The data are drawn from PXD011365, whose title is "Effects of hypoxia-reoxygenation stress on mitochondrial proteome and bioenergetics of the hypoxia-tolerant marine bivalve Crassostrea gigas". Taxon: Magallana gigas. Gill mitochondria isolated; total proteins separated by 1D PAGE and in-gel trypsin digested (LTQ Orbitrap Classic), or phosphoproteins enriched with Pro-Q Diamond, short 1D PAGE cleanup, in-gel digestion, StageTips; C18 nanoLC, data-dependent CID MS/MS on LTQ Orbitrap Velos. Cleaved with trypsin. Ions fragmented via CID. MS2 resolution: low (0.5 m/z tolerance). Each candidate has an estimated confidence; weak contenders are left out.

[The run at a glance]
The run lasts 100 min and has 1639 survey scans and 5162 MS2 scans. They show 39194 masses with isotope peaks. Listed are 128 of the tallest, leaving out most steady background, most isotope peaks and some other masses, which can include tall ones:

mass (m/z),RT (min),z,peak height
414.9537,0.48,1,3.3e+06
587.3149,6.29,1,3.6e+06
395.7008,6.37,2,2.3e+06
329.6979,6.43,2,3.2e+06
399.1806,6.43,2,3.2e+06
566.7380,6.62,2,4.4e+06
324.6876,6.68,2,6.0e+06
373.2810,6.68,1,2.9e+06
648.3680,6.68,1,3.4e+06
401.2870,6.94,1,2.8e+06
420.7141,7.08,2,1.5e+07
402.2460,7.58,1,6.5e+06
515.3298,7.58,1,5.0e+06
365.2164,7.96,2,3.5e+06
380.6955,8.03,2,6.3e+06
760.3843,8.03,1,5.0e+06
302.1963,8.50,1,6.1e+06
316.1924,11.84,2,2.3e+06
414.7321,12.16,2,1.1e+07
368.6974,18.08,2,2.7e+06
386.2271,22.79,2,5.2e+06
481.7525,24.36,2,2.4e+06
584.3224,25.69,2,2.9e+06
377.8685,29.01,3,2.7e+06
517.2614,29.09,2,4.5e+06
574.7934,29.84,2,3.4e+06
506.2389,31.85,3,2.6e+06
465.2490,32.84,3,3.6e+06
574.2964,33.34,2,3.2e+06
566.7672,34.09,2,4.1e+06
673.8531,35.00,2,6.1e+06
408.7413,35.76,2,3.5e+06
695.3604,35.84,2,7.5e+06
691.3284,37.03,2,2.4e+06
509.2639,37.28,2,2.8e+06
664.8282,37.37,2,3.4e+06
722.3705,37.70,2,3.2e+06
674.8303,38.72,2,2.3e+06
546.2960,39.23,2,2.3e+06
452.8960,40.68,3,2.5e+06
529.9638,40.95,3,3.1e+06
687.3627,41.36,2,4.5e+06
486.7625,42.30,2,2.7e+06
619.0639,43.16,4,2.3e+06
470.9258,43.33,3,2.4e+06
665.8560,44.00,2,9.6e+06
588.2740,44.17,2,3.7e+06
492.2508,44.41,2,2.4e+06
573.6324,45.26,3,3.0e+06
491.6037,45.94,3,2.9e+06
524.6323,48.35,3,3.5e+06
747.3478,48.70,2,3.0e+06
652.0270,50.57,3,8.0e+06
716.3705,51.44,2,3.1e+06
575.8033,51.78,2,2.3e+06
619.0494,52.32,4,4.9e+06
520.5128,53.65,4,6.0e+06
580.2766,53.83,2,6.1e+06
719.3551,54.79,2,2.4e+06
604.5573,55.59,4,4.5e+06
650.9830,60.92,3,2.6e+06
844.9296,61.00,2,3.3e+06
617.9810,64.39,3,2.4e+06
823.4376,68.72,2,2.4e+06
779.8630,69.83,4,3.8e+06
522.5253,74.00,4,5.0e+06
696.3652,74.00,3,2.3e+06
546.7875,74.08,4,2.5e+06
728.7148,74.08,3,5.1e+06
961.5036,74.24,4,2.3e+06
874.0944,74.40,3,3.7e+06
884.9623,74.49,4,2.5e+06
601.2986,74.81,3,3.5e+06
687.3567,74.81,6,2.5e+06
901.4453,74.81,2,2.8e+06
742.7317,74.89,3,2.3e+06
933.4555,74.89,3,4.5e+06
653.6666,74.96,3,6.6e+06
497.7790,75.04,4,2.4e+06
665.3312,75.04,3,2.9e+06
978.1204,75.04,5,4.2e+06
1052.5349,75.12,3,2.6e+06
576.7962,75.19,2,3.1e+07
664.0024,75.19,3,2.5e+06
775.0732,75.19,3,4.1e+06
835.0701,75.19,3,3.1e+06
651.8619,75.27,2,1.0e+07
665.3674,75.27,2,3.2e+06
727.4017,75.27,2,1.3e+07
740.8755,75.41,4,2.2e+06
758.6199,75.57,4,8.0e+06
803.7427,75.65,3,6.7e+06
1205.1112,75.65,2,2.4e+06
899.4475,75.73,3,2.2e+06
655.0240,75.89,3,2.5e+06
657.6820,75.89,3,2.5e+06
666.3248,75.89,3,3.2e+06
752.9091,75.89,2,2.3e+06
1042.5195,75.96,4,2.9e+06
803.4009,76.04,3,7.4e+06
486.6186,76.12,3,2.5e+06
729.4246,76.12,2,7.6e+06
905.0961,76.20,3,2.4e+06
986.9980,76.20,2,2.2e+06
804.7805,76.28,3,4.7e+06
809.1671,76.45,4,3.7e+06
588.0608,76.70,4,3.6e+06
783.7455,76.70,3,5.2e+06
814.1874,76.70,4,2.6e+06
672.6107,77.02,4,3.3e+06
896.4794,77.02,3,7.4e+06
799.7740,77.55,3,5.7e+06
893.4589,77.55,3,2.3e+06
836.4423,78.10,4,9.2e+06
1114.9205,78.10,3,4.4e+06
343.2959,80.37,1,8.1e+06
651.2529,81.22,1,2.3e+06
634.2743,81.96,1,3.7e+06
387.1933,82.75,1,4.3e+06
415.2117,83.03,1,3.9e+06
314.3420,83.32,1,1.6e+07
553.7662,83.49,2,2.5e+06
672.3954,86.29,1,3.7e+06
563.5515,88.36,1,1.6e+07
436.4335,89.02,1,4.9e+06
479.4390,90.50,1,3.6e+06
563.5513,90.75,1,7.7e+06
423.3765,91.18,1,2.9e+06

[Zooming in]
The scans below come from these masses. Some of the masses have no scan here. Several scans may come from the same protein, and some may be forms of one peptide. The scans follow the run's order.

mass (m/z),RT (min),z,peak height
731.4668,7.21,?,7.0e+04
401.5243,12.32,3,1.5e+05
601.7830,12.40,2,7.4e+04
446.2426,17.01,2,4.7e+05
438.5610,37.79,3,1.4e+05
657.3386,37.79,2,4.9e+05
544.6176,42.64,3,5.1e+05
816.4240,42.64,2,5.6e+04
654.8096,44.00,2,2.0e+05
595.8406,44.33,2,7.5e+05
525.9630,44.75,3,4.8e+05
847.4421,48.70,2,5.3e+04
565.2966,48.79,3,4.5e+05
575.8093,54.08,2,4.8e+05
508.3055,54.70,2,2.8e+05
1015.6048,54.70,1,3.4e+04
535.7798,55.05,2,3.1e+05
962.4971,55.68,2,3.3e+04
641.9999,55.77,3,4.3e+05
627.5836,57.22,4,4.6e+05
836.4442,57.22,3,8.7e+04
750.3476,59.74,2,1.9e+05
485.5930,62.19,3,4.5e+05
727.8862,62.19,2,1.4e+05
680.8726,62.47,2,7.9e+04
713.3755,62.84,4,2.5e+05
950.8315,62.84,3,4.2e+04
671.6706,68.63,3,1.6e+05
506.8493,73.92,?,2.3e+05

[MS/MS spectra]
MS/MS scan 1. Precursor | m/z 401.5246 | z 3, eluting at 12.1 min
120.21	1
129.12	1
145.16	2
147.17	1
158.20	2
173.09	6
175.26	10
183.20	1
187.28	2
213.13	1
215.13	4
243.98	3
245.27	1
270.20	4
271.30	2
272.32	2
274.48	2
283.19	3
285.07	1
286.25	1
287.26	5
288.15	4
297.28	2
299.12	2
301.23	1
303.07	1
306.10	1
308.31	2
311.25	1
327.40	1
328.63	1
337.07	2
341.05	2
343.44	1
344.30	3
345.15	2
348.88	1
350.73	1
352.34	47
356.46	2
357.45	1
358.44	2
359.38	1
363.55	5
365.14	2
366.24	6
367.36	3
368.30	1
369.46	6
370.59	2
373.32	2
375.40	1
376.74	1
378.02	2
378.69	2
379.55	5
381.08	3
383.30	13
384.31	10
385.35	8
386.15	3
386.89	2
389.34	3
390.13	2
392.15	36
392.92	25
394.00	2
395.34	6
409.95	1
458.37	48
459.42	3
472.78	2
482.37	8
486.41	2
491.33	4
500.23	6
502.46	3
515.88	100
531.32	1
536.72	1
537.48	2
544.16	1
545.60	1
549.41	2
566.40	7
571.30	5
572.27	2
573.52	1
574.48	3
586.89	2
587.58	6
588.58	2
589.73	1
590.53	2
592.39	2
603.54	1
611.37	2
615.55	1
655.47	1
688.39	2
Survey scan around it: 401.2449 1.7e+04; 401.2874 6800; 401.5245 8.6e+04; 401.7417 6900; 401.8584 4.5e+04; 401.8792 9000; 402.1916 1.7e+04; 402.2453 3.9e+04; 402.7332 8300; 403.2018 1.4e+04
Best hit: ATDPDMRPGSR
Chance of being right: 99%
Alternative assignments: none found
Peaks accounted for:
- a2, 145.16
- b2, 173.09
- y1, 175.26
- y6 2+, 352.34
- y8 2+, 458.37
- b5, 500.23
- y9 2+, 515.88
- y10 2+, 566.40

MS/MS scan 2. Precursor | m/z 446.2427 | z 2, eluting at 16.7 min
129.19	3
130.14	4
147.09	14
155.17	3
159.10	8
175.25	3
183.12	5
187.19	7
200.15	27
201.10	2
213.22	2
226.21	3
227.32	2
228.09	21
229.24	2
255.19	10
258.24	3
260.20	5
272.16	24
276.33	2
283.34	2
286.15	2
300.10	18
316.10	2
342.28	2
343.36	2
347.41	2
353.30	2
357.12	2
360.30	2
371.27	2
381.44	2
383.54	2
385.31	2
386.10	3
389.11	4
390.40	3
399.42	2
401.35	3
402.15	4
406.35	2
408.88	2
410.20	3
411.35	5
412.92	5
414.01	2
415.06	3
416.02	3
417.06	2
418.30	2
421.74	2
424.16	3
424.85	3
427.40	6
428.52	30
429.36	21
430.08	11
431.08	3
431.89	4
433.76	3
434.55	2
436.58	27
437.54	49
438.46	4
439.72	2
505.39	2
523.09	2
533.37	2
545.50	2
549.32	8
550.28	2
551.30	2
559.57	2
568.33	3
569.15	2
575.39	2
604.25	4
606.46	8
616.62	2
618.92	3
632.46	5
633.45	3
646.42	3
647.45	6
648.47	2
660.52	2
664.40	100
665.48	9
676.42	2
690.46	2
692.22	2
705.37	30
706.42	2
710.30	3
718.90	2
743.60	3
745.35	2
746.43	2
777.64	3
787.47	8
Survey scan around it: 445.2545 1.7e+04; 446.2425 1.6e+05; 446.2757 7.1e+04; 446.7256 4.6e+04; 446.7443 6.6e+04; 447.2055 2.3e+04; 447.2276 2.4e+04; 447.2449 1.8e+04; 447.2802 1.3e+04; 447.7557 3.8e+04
Best hit: NLDTTTVK
Chance of being right: 65%
Alternative assignments: something else (35%)
Peaks accounted for:
- y1, 147.09
- a2, 200.15
- b2, 228.09
- parent-H2O 2+, 437.54
- y5, 549.32
- y5 isotope, 550.28
- y6, 664.40
- y6 isotope, 665.48

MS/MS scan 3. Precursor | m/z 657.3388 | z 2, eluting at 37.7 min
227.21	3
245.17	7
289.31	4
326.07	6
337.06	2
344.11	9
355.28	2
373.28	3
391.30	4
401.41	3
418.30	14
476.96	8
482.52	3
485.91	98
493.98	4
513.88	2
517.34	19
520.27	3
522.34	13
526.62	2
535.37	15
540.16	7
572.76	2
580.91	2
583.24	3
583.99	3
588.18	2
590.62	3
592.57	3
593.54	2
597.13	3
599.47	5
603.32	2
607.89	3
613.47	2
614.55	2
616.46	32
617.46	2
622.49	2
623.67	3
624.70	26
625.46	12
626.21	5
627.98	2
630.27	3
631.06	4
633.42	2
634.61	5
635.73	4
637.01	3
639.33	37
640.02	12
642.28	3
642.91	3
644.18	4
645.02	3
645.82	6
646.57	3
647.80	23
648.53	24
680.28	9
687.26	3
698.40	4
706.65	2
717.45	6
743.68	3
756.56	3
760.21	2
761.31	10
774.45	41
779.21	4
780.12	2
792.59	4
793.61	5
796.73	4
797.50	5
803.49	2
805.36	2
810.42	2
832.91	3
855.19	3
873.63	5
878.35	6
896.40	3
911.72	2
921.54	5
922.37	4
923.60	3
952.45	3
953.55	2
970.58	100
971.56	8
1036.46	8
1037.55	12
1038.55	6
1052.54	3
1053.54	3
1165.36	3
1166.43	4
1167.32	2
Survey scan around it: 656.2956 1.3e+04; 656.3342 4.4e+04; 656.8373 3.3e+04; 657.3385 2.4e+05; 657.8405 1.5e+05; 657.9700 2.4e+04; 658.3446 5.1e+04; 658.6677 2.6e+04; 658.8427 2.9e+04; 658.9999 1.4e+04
Best hit: EDVPVGTVVENR
Chance of being right: 99%
Alternative assignments: none found
Peaks accounted for:
- b2-H2O, 227.21
- b2, 245.17
- y2, 289.31
- b3, 344.11
- y3, 418.30
- y9-H2O 2+, 476.96
- y9 2+, 485.91
- y4, 517.34
- b5-H2O, 522.34
- y10 2+, 535.37
- y5, 616.46
- y5 isotope, 617.46
- parent-H2O 2+, 648.53
- b7-H2O, 680.28
- b7, 698.40
- y6, 717.45
- y7, 774.45
- b8, 797.50
- y8, 873.63
- y9, 970.58
- y9 isotope, 971.56

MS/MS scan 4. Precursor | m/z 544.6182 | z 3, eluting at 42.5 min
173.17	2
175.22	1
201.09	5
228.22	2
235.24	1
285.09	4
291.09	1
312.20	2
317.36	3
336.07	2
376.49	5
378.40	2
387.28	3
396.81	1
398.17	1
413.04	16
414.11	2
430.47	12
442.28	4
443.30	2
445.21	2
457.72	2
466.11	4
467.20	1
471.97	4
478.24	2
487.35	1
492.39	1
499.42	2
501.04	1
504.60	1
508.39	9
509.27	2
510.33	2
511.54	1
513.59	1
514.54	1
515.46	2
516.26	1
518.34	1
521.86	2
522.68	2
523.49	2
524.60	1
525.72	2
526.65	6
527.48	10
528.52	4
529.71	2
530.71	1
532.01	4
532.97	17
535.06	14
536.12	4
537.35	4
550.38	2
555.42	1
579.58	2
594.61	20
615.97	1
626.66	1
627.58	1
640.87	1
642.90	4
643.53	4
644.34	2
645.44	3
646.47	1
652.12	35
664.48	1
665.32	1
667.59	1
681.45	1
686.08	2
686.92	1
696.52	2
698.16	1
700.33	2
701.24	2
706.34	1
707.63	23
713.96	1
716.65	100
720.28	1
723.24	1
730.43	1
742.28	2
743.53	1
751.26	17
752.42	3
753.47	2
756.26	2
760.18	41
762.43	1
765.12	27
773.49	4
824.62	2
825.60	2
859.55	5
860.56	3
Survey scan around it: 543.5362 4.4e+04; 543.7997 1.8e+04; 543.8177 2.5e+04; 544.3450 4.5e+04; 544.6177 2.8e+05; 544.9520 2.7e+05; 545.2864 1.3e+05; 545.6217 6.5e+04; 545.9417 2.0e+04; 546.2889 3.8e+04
Best hit: LSEDTARPPDYVLR
Chance of being right: 99%
Alternative assignments: none found
Peaks accounted for:
- b2, 201.09
- b3-H2O, 312.20
- y7 2+, 430.47
- b4, 445.21
- y8 2+, 508.39
- b10-H2O 2+, 532.97
- y9-H2O 2+, 535.06
- y10 2+, 594.61
- y11 2+, 652.12
- y12-H2O 2+, 707.63
- y12 2+, 716.65
- y13-H2O 2+ or y13-NH3 2+, 751.26
- y13 2+, 760.18
- b7, 773.49
- y7, 859.55
- y7 isotope, 860.56

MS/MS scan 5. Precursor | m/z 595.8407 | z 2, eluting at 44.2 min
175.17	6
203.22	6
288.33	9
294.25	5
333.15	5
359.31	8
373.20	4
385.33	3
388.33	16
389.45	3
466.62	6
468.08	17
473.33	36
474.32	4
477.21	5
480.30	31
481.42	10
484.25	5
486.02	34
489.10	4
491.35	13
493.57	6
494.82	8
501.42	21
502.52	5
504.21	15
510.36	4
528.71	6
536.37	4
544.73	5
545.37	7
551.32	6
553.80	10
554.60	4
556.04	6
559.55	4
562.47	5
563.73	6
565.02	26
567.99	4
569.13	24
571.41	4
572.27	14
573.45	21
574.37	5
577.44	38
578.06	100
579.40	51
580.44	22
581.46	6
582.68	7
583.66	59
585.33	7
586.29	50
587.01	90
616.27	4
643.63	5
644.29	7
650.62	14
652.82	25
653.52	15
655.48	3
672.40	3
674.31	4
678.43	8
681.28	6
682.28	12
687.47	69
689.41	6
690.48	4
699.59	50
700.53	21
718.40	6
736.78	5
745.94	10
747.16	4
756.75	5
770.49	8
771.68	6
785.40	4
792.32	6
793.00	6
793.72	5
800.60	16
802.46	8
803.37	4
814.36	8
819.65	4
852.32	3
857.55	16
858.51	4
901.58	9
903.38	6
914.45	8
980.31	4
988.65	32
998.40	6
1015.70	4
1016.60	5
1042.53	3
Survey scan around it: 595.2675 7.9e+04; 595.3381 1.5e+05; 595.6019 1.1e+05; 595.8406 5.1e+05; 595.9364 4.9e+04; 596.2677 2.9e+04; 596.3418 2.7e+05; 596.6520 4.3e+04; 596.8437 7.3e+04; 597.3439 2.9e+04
Best hit: TTSTLTINALR
Chance of being right: 99%
Alternative assignments: none found
Peaks accounted for:
- b2, 203.22
- y2, 288.33
- y3, 359.31
- b4-H2O, 373.20
- y4, 473.33
- y4 isotope, 474.32
- y9 2+, 494.82
- b5, 504.21
- y5, 586.29
- parent-H2O 2+, 587.01
- y6, 687.47
- b7, 718.40
- y7, 800.60
- y8, 901.58
- y9, 988.65
- b10, 1016.60

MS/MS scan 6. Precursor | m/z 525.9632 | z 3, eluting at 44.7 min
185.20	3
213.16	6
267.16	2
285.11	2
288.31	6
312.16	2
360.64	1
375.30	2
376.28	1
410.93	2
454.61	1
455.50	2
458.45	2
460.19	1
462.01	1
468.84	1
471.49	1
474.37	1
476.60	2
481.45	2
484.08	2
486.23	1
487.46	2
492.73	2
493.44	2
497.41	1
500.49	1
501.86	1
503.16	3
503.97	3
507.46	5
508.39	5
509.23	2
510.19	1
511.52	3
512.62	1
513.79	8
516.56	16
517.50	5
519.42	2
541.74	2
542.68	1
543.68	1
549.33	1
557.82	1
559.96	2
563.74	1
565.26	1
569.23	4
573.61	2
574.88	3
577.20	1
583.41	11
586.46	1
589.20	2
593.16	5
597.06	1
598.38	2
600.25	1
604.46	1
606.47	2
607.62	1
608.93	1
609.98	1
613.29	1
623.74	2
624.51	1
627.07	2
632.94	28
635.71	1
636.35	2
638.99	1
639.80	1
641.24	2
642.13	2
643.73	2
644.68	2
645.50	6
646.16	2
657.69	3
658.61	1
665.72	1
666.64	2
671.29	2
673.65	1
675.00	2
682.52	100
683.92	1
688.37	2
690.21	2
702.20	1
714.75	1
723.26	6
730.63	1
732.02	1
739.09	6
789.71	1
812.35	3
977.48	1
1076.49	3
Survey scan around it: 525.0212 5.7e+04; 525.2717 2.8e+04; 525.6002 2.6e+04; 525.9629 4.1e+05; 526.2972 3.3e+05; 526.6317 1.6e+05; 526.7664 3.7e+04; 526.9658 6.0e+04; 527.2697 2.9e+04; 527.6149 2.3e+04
Best hit: VLVVTYGTDKPDLR
Chance of being right: 99%
Alternative assignments: none found
Peaks accounted for:
- a2, 185.20
- b2, 213.16
- y2, 288.31
- b3, 312.16
- y10 2+, 583.41
- y11 2+, 632.94
- y12 2+, 682.52
- y13 2+, 739.09
- b10, 1076.49

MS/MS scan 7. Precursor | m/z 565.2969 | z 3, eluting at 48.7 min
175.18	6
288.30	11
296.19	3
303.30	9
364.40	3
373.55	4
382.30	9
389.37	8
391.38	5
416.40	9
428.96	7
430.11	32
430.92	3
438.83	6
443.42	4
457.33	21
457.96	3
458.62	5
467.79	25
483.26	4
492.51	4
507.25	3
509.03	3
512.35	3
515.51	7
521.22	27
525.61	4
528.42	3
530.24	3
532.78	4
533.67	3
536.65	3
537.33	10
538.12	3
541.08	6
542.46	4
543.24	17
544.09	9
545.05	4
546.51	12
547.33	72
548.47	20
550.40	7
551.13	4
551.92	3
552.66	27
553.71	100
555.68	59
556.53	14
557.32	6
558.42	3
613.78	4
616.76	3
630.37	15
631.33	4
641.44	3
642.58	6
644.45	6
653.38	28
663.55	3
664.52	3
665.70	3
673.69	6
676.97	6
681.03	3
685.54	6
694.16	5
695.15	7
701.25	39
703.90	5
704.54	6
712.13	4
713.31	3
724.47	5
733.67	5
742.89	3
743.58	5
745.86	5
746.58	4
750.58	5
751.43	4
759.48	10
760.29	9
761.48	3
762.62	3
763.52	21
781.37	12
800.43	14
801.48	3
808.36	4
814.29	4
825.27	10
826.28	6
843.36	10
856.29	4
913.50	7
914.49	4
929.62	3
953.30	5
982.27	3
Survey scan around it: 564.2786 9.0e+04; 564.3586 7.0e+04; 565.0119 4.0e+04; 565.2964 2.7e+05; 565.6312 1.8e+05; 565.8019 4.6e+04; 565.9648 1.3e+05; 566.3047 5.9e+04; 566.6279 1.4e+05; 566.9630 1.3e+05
Best hit: DLKSDPSGLQTYTLR
Chance of being right: 99%
Alternative assignments: none found
Peaks accounted for:
- y1, 175.18
- y2, 288.30
- y3, 389.37
- b9 2+, 457.33
- b10 2+ or y14-H2O 3+, 521.22
- y5, 653.38
- y6-H2O, 763.52
- y6, 781.37
- b8, 800.43
- b8 isotope, 801.48
- b9, 913.50
- b9 isotope, 914.49

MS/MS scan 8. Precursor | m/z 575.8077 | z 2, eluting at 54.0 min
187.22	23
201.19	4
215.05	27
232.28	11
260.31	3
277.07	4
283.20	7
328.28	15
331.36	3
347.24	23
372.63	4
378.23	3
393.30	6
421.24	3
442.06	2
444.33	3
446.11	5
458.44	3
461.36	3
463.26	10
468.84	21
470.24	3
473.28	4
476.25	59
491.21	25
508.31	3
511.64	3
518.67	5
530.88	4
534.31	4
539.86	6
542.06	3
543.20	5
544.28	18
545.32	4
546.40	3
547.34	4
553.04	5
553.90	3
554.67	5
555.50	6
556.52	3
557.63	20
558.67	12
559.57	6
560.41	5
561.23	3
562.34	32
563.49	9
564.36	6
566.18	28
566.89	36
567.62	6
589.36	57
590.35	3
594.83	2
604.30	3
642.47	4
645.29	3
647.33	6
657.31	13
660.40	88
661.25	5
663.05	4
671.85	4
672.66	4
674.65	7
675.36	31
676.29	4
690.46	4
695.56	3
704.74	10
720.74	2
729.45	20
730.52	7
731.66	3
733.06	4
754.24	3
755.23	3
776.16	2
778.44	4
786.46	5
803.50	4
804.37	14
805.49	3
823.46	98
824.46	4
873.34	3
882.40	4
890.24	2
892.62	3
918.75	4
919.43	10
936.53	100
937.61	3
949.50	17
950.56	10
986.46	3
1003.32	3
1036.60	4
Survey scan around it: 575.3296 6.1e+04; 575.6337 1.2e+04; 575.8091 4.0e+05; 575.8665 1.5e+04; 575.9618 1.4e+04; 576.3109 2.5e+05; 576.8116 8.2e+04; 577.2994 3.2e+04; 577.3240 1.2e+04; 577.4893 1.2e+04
Best hit: TLLYAIEDGR
Chance of being right: 99%
Alternative assignments: none found
Peaks accounted for:
- a2, 187.22
- b2, 215.05
- y2, 232.28
- b3, 328.28
- y3, 347.24
- a4, 463.26
- y8 2+, 468.84
- b4-H2O, 473.28
- y4, 476.25
- b4, 491.21
- b5-H2O, 544.28
- b5-H2O isotope, 545.32
- b5, 562.34
- b5 isotope, 563.49
- parent-H2O 2+, 566.89
- y5, 589.36
- y5 isotope, 590.35
- y6-H2O, 642.47
- y6, 660.40
- y6 isotope, 661.25
- b6, 675.36
- b6 isotope, 676.29
- b7-H2O, 786.46
- b7, 804.37
- y7, 823.46
- y7 isotope, 824.46
- b8, 919.43
- y8, 936.53
- y8 isotope, 937.61

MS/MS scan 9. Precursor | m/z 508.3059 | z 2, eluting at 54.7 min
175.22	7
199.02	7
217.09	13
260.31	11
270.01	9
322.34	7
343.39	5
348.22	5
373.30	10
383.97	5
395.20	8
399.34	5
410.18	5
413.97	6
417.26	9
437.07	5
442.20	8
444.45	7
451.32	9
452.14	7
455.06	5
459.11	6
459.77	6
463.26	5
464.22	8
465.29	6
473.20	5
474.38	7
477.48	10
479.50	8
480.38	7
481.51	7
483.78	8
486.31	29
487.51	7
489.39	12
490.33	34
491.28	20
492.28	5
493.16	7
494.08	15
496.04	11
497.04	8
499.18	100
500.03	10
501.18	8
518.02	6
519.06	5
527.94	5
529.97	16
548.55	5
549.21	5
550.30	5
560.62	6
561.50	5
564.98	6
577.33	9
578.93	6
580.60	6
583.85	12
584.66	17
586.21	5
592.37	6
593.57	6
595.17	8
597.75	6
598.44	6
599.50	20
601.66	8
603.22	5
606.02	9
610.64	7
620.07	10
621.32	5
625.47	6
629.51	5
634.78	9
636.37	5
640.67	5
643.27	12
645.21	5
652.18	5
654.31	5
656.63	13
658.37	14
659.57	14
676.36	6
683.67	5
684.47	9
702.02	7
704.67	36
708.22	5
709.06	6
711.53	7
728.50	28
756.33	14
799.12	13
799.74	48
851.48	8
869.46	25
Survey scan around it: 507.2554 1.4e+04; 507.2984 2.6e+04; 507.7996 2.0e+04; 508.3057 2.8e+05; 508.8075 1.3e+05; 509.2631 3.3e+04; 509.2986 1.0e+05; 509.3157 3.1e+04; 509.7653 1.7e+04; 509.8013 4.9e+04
Best hit: DTAEIILIK
Chance of being right: 99%
Alternative assignments: none found
Peaks accounted for:
- b2-H2O, 199.02
- b2, 217.09
- b3-H2O, 270.01
- y3, 373.30
- b4, 417.26
- y4, 486.31
- y4 isotope, 487.51
- parent-H2O 2+, 499.18
- y5, 599.50
- b6, 643.27
- y6, 728.50
- b7, 756.33
- y7, 799.74
- b8-H2O, 851.48
- b8, 869.46

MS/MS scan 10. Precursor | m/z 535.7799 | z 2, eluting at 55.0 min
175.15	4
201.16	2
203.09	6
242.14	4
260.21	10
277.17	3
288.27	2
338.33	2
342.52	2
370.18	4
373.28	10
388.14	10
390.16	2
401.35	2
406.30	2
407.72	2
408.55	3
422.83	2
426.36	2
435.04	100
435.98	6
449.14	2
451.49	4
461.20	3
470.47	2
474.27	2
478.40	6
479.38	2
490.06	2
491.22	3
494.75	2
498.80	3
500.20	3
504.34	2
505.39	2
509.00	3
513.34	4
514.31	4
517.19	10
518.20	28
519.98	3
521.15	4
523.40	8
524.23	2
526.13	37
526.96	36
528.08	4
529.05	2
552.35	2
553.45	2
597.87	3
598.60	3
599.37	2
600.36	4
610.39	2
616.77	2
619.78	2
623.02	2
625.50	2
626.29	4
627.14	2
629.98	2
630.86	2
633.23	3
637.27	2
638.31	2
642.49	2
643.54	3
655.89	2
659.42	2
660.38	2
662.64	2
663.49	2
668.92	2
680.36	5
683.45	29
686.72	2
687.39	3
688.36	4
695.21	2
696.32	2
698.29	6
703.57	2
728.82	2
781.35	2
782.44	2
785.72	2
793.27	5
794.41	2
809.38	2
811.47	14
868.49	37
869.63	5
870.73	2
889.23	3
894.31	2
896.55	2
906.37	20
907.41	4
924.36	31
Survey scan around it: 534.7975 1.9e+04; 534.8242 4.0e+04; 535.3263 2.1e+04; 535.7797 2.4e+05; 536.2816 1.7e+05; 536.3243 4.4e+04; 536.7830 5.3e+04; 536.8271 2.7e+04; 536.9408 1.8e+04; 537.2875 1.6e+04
Best hit: DSGQFYLIK
Chance of being right: 99%
Alternative assignments: none found
Peaks accounted for:
- a2, 175.15
- b2, 203.09
- y2, 260.21
- b4-H2O, 370.18
- y3, 373.28
- b4, 388.14
- y7 2+, 435.04
- b5-H2O, 517.19
- b5-NH3, 518.20
- b6-H2O, 680.36
- y5, 683.45
- b6, 698.29
- b7-H2O, 793.27
- y6, 811.47
- y7, 868.49
- y7 isotope, 869.63
- b8-H2O, 906.37
- b8, 924.36

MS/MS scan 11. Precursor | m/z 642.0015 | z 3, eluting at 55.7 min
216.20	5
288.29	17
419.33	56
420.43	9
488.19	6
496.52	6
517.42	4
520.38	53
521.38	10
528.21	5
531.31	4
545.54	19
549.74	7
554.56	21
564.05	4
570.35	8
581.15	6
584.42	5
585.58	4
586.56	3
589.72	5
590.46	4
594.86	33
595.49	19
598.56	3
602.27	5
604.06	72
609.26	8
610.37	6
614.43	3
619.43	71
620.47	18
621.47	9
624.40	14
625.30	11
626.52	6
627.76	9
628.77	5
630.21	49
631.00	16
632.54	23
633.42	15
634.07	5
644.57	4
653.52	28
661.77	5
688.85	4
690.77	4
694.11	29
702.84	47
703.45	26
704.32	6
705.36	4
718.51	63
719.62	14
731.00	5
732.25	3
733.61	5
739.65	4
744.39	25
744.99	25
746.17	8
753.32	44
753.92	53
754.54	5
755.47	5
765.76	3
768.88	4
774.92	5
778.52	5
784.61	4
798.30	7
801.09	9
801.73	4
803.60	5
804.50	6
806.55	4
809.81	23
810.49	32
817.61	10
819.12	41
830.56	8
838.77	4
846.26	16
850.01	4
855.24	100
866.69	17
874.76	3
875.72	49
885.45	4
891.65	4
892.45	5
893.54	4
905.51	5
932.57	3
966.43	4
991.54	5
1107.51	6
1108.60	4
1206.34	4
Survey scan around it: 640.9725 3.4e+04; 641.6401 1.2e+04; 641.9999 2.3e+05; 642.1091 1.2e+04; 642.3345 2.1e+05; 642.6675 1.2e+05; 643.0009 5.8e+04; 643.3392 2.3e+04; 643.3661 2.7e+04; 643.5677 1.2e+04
Best hit: NTPSKYAETDVVVTMLR
Chance of being right: 99%
Alternative assignments: none found
Peaks accounted for:
- b2, 216.20
- y2, 288.29
- y3, 419.33
- y3 isotope, 420.43
- y9 2+, 517.42
- y4, 520.38
- y4 isotope, 521.38
- b5, 528.21
- b10-H2O 2+, 545.54
- b10 2+, 554.56
- b11-H2O 2+, 594.86
- b11 2+, 604.06
- y5, 619.43
- y5 isotope, 620.47
- b12 2+, 653.52
- b13-H2O 2+, 694.11
- b13 2+, 702.84
- y6, 718.51
- y6 isotope, 719.62
- b7-H2O or b14-H2O 2+, 744.39
- b14 2+, 753.32
- y14 2+, 806.55
- y7, 817.61
- b15 2+, 819.12
- y15-H2O 2+, 846.26
- y15 2+, 855.24
- b16-H2O 2+, 866.69
- b16 2+, 875.72
- y16 2+, 905.51
- y8, 932.57
- b10, 1107.51
- b10 isotope, 1108.60

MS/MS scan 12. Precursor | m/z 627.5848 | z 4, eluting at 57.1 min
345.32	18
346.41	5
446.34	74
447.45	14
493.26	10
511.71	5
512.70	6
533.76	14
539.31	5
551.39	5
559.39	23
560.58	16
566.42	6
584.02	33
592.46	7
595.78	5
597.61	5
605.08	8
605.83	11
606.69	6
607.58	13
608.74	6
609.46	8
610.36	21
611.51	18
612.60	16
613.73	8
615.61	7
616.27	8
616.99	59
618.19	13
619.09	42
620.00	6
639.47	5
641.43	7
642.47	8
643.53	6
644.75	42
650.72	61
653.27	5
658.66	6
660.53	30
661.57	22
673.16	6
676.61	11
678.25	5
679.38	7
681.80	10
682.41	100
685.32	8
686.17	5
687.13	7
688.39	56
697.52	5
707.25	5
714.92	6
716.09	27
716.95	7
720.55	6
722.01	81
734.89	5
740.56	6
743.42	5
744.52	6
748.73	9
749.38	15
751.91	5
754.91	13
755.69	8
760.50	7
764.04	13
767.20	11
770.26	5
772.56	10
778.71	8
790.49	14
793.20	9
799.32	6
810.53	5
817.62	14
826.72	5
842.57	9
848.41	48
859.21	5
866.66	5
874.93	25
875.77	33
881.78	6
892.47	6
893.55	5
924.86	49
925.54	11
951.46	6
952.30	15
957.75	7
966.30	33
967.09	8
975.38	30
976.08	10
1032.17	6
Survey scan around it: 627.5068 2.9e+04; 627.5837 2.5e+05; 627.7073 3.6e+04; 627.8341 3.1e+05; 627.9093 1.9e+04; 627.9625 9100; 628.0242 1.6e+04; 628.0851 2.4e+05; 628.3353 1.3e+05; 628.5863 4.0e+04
Best hit: ISAFDSRDPSKNTLTDVTITVAR
Chance of being right: 99%
Alternative assignments: none found
Peaks accounted for:
- y3, 345.32
- y4, 446.34
- y4 isotope, 447.45
- y5, 559.39
- b16 3+, 584.02
- b17 3+, 616.99
- y6-H2O, 642.47
- b18 3+, 650.72
- y6, 660.53
- b19 3+, 688.39
- b20 3+, 722.01
- b14 2+, 767.20
- b15 2+, 817.62
- b16 2+, 874.93
- b8, 892.47
- b17 2+, 924.86
- b18-H2O 2+, 966.30

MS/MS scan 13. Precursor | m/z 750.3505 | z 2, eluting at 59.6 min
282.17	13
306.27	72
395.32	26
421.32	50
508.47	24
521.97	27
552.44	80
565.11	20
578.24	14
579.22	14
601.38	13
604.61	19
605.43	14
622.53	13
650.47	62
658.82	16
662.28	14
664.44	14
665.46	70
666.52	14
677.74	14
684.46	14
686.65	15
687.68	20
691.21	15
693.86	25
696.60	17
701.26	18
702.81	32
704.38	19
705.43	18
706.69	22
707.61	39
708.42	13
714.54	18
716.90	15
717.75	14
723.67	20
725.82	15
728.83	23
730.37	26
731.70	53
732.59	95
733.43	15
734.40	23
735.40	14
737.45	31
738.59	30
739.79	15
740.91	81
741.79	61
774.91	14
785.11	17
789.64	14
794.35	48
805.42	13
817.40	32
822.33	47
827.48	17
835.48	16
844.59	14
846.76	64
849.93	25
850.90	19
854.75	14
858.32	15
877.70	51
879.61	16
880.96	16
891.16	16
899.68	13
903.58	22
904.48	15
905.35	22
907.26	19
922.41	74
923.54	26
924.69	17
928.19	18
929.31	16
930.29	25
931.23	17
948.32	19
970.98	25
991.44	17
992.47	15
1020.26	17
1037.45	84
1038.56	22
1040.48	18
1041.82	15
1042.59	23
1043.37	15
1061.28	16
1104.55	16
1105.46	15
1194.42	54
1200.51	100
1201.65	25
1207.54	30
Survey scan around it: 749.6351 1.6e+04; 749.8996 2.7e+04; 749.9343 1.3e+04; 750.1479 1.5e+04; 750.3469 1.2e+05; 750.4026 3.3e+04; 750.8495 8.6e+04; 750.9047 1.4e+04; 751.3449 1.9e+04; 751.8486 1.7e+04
Best hit: ISVYDQEIMDMR
Chance of being right: 99%
Alternative assignments: none found
Peaks accounted for:
- b3-H2O, 282.17
- y2, 306.27
- y3, 421.32
- y4, 552.44
- b5, 578.24
- y10 2+, 650.47
- y5, 665.46
- y5 isotope, 666.52
- y6, 794.35
- b7-H2O, 817.40
- b7, 835.48
- y7, 922.41
- y7 isotope, 923.54
- y8, 1037.45
- y8 isotope, 1038.56
- b10, 1194.42
- y9, 1200.51
- y9 isotope, 1201.65

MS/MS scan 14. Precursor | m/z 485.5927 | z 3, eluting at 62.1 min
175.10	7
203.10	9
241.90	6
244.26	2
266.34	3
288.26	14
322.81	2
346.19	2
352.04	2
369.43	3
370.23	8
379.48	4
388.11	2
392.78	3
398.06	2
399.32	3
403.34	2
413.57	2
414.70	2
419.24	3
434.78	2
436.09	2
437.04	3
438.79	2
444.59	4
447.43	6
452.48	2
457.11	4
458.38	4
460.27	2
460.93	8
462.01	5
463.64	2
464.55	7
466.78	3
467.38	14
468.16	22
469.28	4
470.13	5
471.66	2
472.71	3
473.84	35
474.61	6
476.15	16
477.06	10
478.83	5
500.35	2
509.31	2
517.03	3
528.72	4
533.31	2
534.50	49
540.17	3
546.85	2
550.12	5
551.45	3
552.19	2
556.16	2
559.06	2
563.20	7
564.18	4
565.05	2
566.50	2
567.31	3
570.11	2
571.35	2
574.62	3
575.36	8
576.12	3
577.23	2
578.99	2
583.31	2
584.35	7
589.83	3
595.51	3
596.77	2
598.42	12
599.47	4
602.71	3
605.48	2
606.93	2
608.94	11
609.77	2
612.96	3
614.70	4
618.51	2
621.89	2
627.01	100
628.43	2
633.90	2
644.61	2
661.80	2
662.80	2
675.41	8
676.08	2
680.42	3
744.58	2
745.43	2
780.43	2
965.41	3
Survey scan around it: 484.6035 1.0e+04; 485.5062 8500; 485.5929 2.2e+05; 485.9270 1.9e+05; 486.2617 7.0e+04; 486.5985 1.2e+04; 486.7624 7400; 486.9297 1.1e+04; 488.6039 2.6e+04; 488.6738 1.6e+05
Compared with scan 10, this peptide measures about 384.21 Da heavier. Recurring here: scan 10's b2 and b4. Moved by the same mass, divided by the ion's charge: that scan's y7 2+ to 627.01 (y10 2+ here).
Best hit: DSGQFYLIKDLR
Chance of being right: 99%
Alternative assignments: none found
Peaks accounted for:
- b2, 203.10
- y2, 288.26
- b4-H2O or y6-H2O 2+, 370.23
- b4, 388.11
- y3, 403.34
- y7 2+, 460.93
- y8 2+, 534.50
- y9 2+, 598.42
- y10 2+, 627.01

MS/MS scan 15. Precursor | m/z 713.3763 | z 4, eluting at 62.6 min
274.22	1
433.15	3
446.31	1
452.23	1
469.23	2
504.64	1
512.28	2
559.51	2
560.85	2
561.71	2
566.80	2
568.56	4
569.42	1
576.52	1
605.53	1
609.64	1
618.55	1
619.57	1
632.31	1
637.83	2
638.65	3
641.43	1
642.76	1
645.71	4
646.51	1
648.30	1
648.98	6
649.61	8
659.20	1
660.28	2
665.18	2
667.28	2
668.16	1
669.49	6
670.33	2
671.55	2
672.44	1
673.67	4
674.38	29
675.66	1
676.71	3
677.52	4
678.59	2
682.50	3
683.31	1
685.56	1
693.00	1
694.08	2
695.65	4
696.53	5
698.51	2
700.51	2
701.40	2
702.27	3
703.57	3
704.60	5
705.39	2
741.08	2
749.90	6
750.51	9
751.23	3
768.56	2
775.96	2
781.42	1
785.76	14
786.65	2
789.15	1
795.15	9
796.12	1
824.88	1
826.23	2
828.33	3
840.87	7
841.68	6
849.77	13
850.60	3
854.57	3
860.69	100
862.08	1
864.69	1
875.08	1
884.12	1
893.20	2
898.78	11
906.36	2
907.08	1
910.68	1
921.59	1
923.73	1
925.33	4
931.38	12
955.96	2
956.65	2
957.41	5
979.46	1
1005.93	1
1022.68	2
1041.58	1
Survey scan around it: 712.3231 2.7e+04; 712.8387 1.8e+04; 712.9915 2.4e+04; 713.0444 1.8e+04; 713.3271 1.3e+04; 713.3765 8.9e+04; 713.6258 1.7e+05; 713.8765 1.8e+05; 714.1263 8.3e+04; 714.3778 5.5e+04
Best hit: ASNPVGSNIVTIQASDPDGDKLLFVHR
Chance of being right: 90%
Alternative assignments: none found
Peaks accounted for:
- y13 2+, 749.90
- y14 2+, 785.76
- y22 3+, 795.15
- y15 2+, 849.77
- y17 2+, 956.65

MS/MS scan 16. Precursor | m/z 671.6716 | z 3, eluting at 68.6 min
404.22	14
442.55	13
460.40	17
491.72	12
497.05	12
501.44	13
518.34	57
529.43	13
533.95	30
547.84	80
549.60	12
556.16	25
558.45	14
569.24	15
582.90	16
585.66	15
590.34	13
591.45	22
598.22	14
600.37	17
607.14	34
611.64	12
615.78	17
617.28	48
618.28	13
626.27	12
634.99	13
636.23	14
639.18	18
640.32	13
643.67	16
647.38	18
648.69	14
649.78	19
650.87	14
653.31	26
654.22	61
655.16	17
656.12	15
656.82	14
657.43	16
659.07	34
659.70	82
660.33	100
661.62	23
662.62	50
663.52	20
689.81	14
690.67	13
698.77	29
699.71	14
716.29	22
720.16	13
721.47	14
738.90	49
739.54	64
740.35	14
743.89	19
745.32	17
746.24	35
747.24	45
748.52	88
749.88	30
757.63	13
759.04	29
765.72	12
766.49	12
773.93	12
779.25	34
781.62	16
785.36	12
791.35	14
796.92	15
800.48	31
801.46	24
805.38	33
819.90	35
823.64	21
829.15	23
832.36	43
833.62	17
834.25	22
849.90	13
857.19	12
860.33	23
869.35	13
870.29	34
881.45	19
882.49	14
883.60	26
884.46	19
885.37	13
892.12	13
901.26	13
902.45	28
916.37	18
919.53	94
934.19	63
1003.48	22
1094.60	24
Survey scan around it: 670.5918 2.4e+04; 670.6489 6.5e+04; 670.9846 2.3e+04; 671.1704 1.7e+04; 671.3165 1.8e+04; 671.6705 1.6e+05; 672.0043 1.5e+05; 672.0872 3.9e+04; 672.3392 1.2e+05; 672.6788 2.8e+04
Best hit: SLKEFFENVSSQVNEQK
Chance of being right: 99%
Alternative assignments: none found
Peaks accounted for:
- y3, 404.22
- y8 2+, 460.40
- y4, 518.34
- b9 2+, 547.84
- b10 2+, 591.45
- y5, 617.28
- y5 isotope, 618.28
- b11 2+, 634.99
- y6, 745.32
- b13 2+, 748.52
- b14 2+, 805.38
- y7, 832.36
- b15 2+, 870.29
- b7, 881.45
- y8, 919.53
- b16 2+, 934.19
- b9, 1094.60

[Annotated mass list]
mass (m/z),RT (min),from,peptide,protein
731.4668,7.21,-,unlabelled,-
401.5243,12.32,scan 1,ATDPDMRPGSR,Protocadherin Fat 4 (K1QB61)
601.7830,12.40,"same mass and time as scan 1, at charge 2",ATDPDMRPGSR,Protocadherin Fat 4 (K1QB61)
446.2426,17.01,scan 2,NLDTTTVK (uncertain),"Protocadherin Fat 4 (K1QB61), if the peptide is right"
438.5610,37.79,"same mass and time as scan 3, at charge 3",EDVPVGTVVENR,Protocadherin Fat 4 (K1QB61)
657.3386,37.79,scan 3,EDVPVGTVVENR,Protocadherin Fat 4 (K1QB61)
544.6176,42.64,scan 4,LSEDTARPPDYVLR,Protocadherin Fat 4 (K1QB61)
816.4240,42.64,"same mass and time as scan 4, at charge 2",LSEDTARPPDYVLR,Protocadherin Fat 4 (K1QB61)
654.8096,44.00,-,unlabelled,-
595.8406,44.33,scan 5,TTSTLTINALR,Protocadherin Fat 4 (K1QB61)
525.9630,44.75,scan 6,VLVVTYGTDKPDLR,Protocadherin Fat 4 (K1QB61)
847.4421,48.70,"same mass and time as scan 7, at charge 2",DLKSDPSGLQTYTLR,Protocadherin Fat 4 (K1QB61)
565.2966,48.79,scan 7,DLKSDPSGLQTYTLR,Protocadherin Fat 4 (K1QB61)
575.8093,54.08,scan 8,TLLYAIEDGR,Protocadherin Fat 4 (K1QB61)
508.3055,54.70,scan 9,DTAEIILIK,Protocadherin Fat 4 (K1QB61)
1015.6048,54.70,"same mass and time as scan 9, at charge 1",DTAEIILIK,Protocadherin Fat 4 (K1QB61)
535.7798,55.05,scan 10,DSGQFYLIK,Protocadherin Fat 4 (K1QB61)
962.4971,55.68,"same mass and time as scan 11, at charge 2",NTPSKYAETDVVVTMLR,Protocadherin Fat 4 (K1QB61)
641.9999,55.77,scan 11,NTPSKYAETDVVVTMLR,Protocadherin Fat 4 (K1QB61)
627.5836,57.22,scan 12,ISAFDSRDPSKNTLTDVTITVAR,Protocadherin Fat 4 (K1QB61)
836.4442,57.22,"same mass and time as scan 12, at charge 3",ISAFDSRDPSKNTLTDVTITVAR,Protocadherin Fat 4 (K1QB61)
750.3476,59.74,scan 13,ISVYDQEIMDMR,Protocadherin Fat 4 (K1QB61)
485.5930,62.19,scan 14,DSGQFYLIKDLR,Protocadherin Fat 4 (K1QB61)
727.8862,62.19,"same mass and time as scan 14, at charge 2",DSGQFYLIKDLR,Protocadherin Fat 4 (K1QB61)
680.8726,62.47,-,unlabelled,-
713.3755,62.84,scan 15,ASNPVGSNIVTIQASDPDGDKLLFVHR,Protocadherin Fat 4 (K1QB61)
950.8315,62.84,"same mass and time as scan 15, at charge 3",ASNPVGSNIVTIQASDPDGDKLLFVHR,Protocadherin Fat 4 (K1QB61)
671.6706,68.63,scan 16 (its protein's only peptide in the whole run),SLKEFFENVSSQVNEQK,AFG3-like protein 2 (K1PNC7) (rests on one peptide)
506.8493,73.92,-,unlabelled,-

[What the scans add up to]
- Scans 1, 3, 4, 5, 6, 7, 8, 9, 10, 11, 12, 13, 14 and 15: 14 peptides of Protocadherin Fat 4 (CGI_10011029, K1QB61, Magallana gigas). These scans cover residues 3697-3711, 4004-4015, 4283-4293, 4335-4357, 4415-4423, 4542-4564, 4752-4768, 4888-4899, 4955-4968, 5205-5231, 5414-5423 and 5445-5458 of its 6554 residues. Scan 2 may belong here too.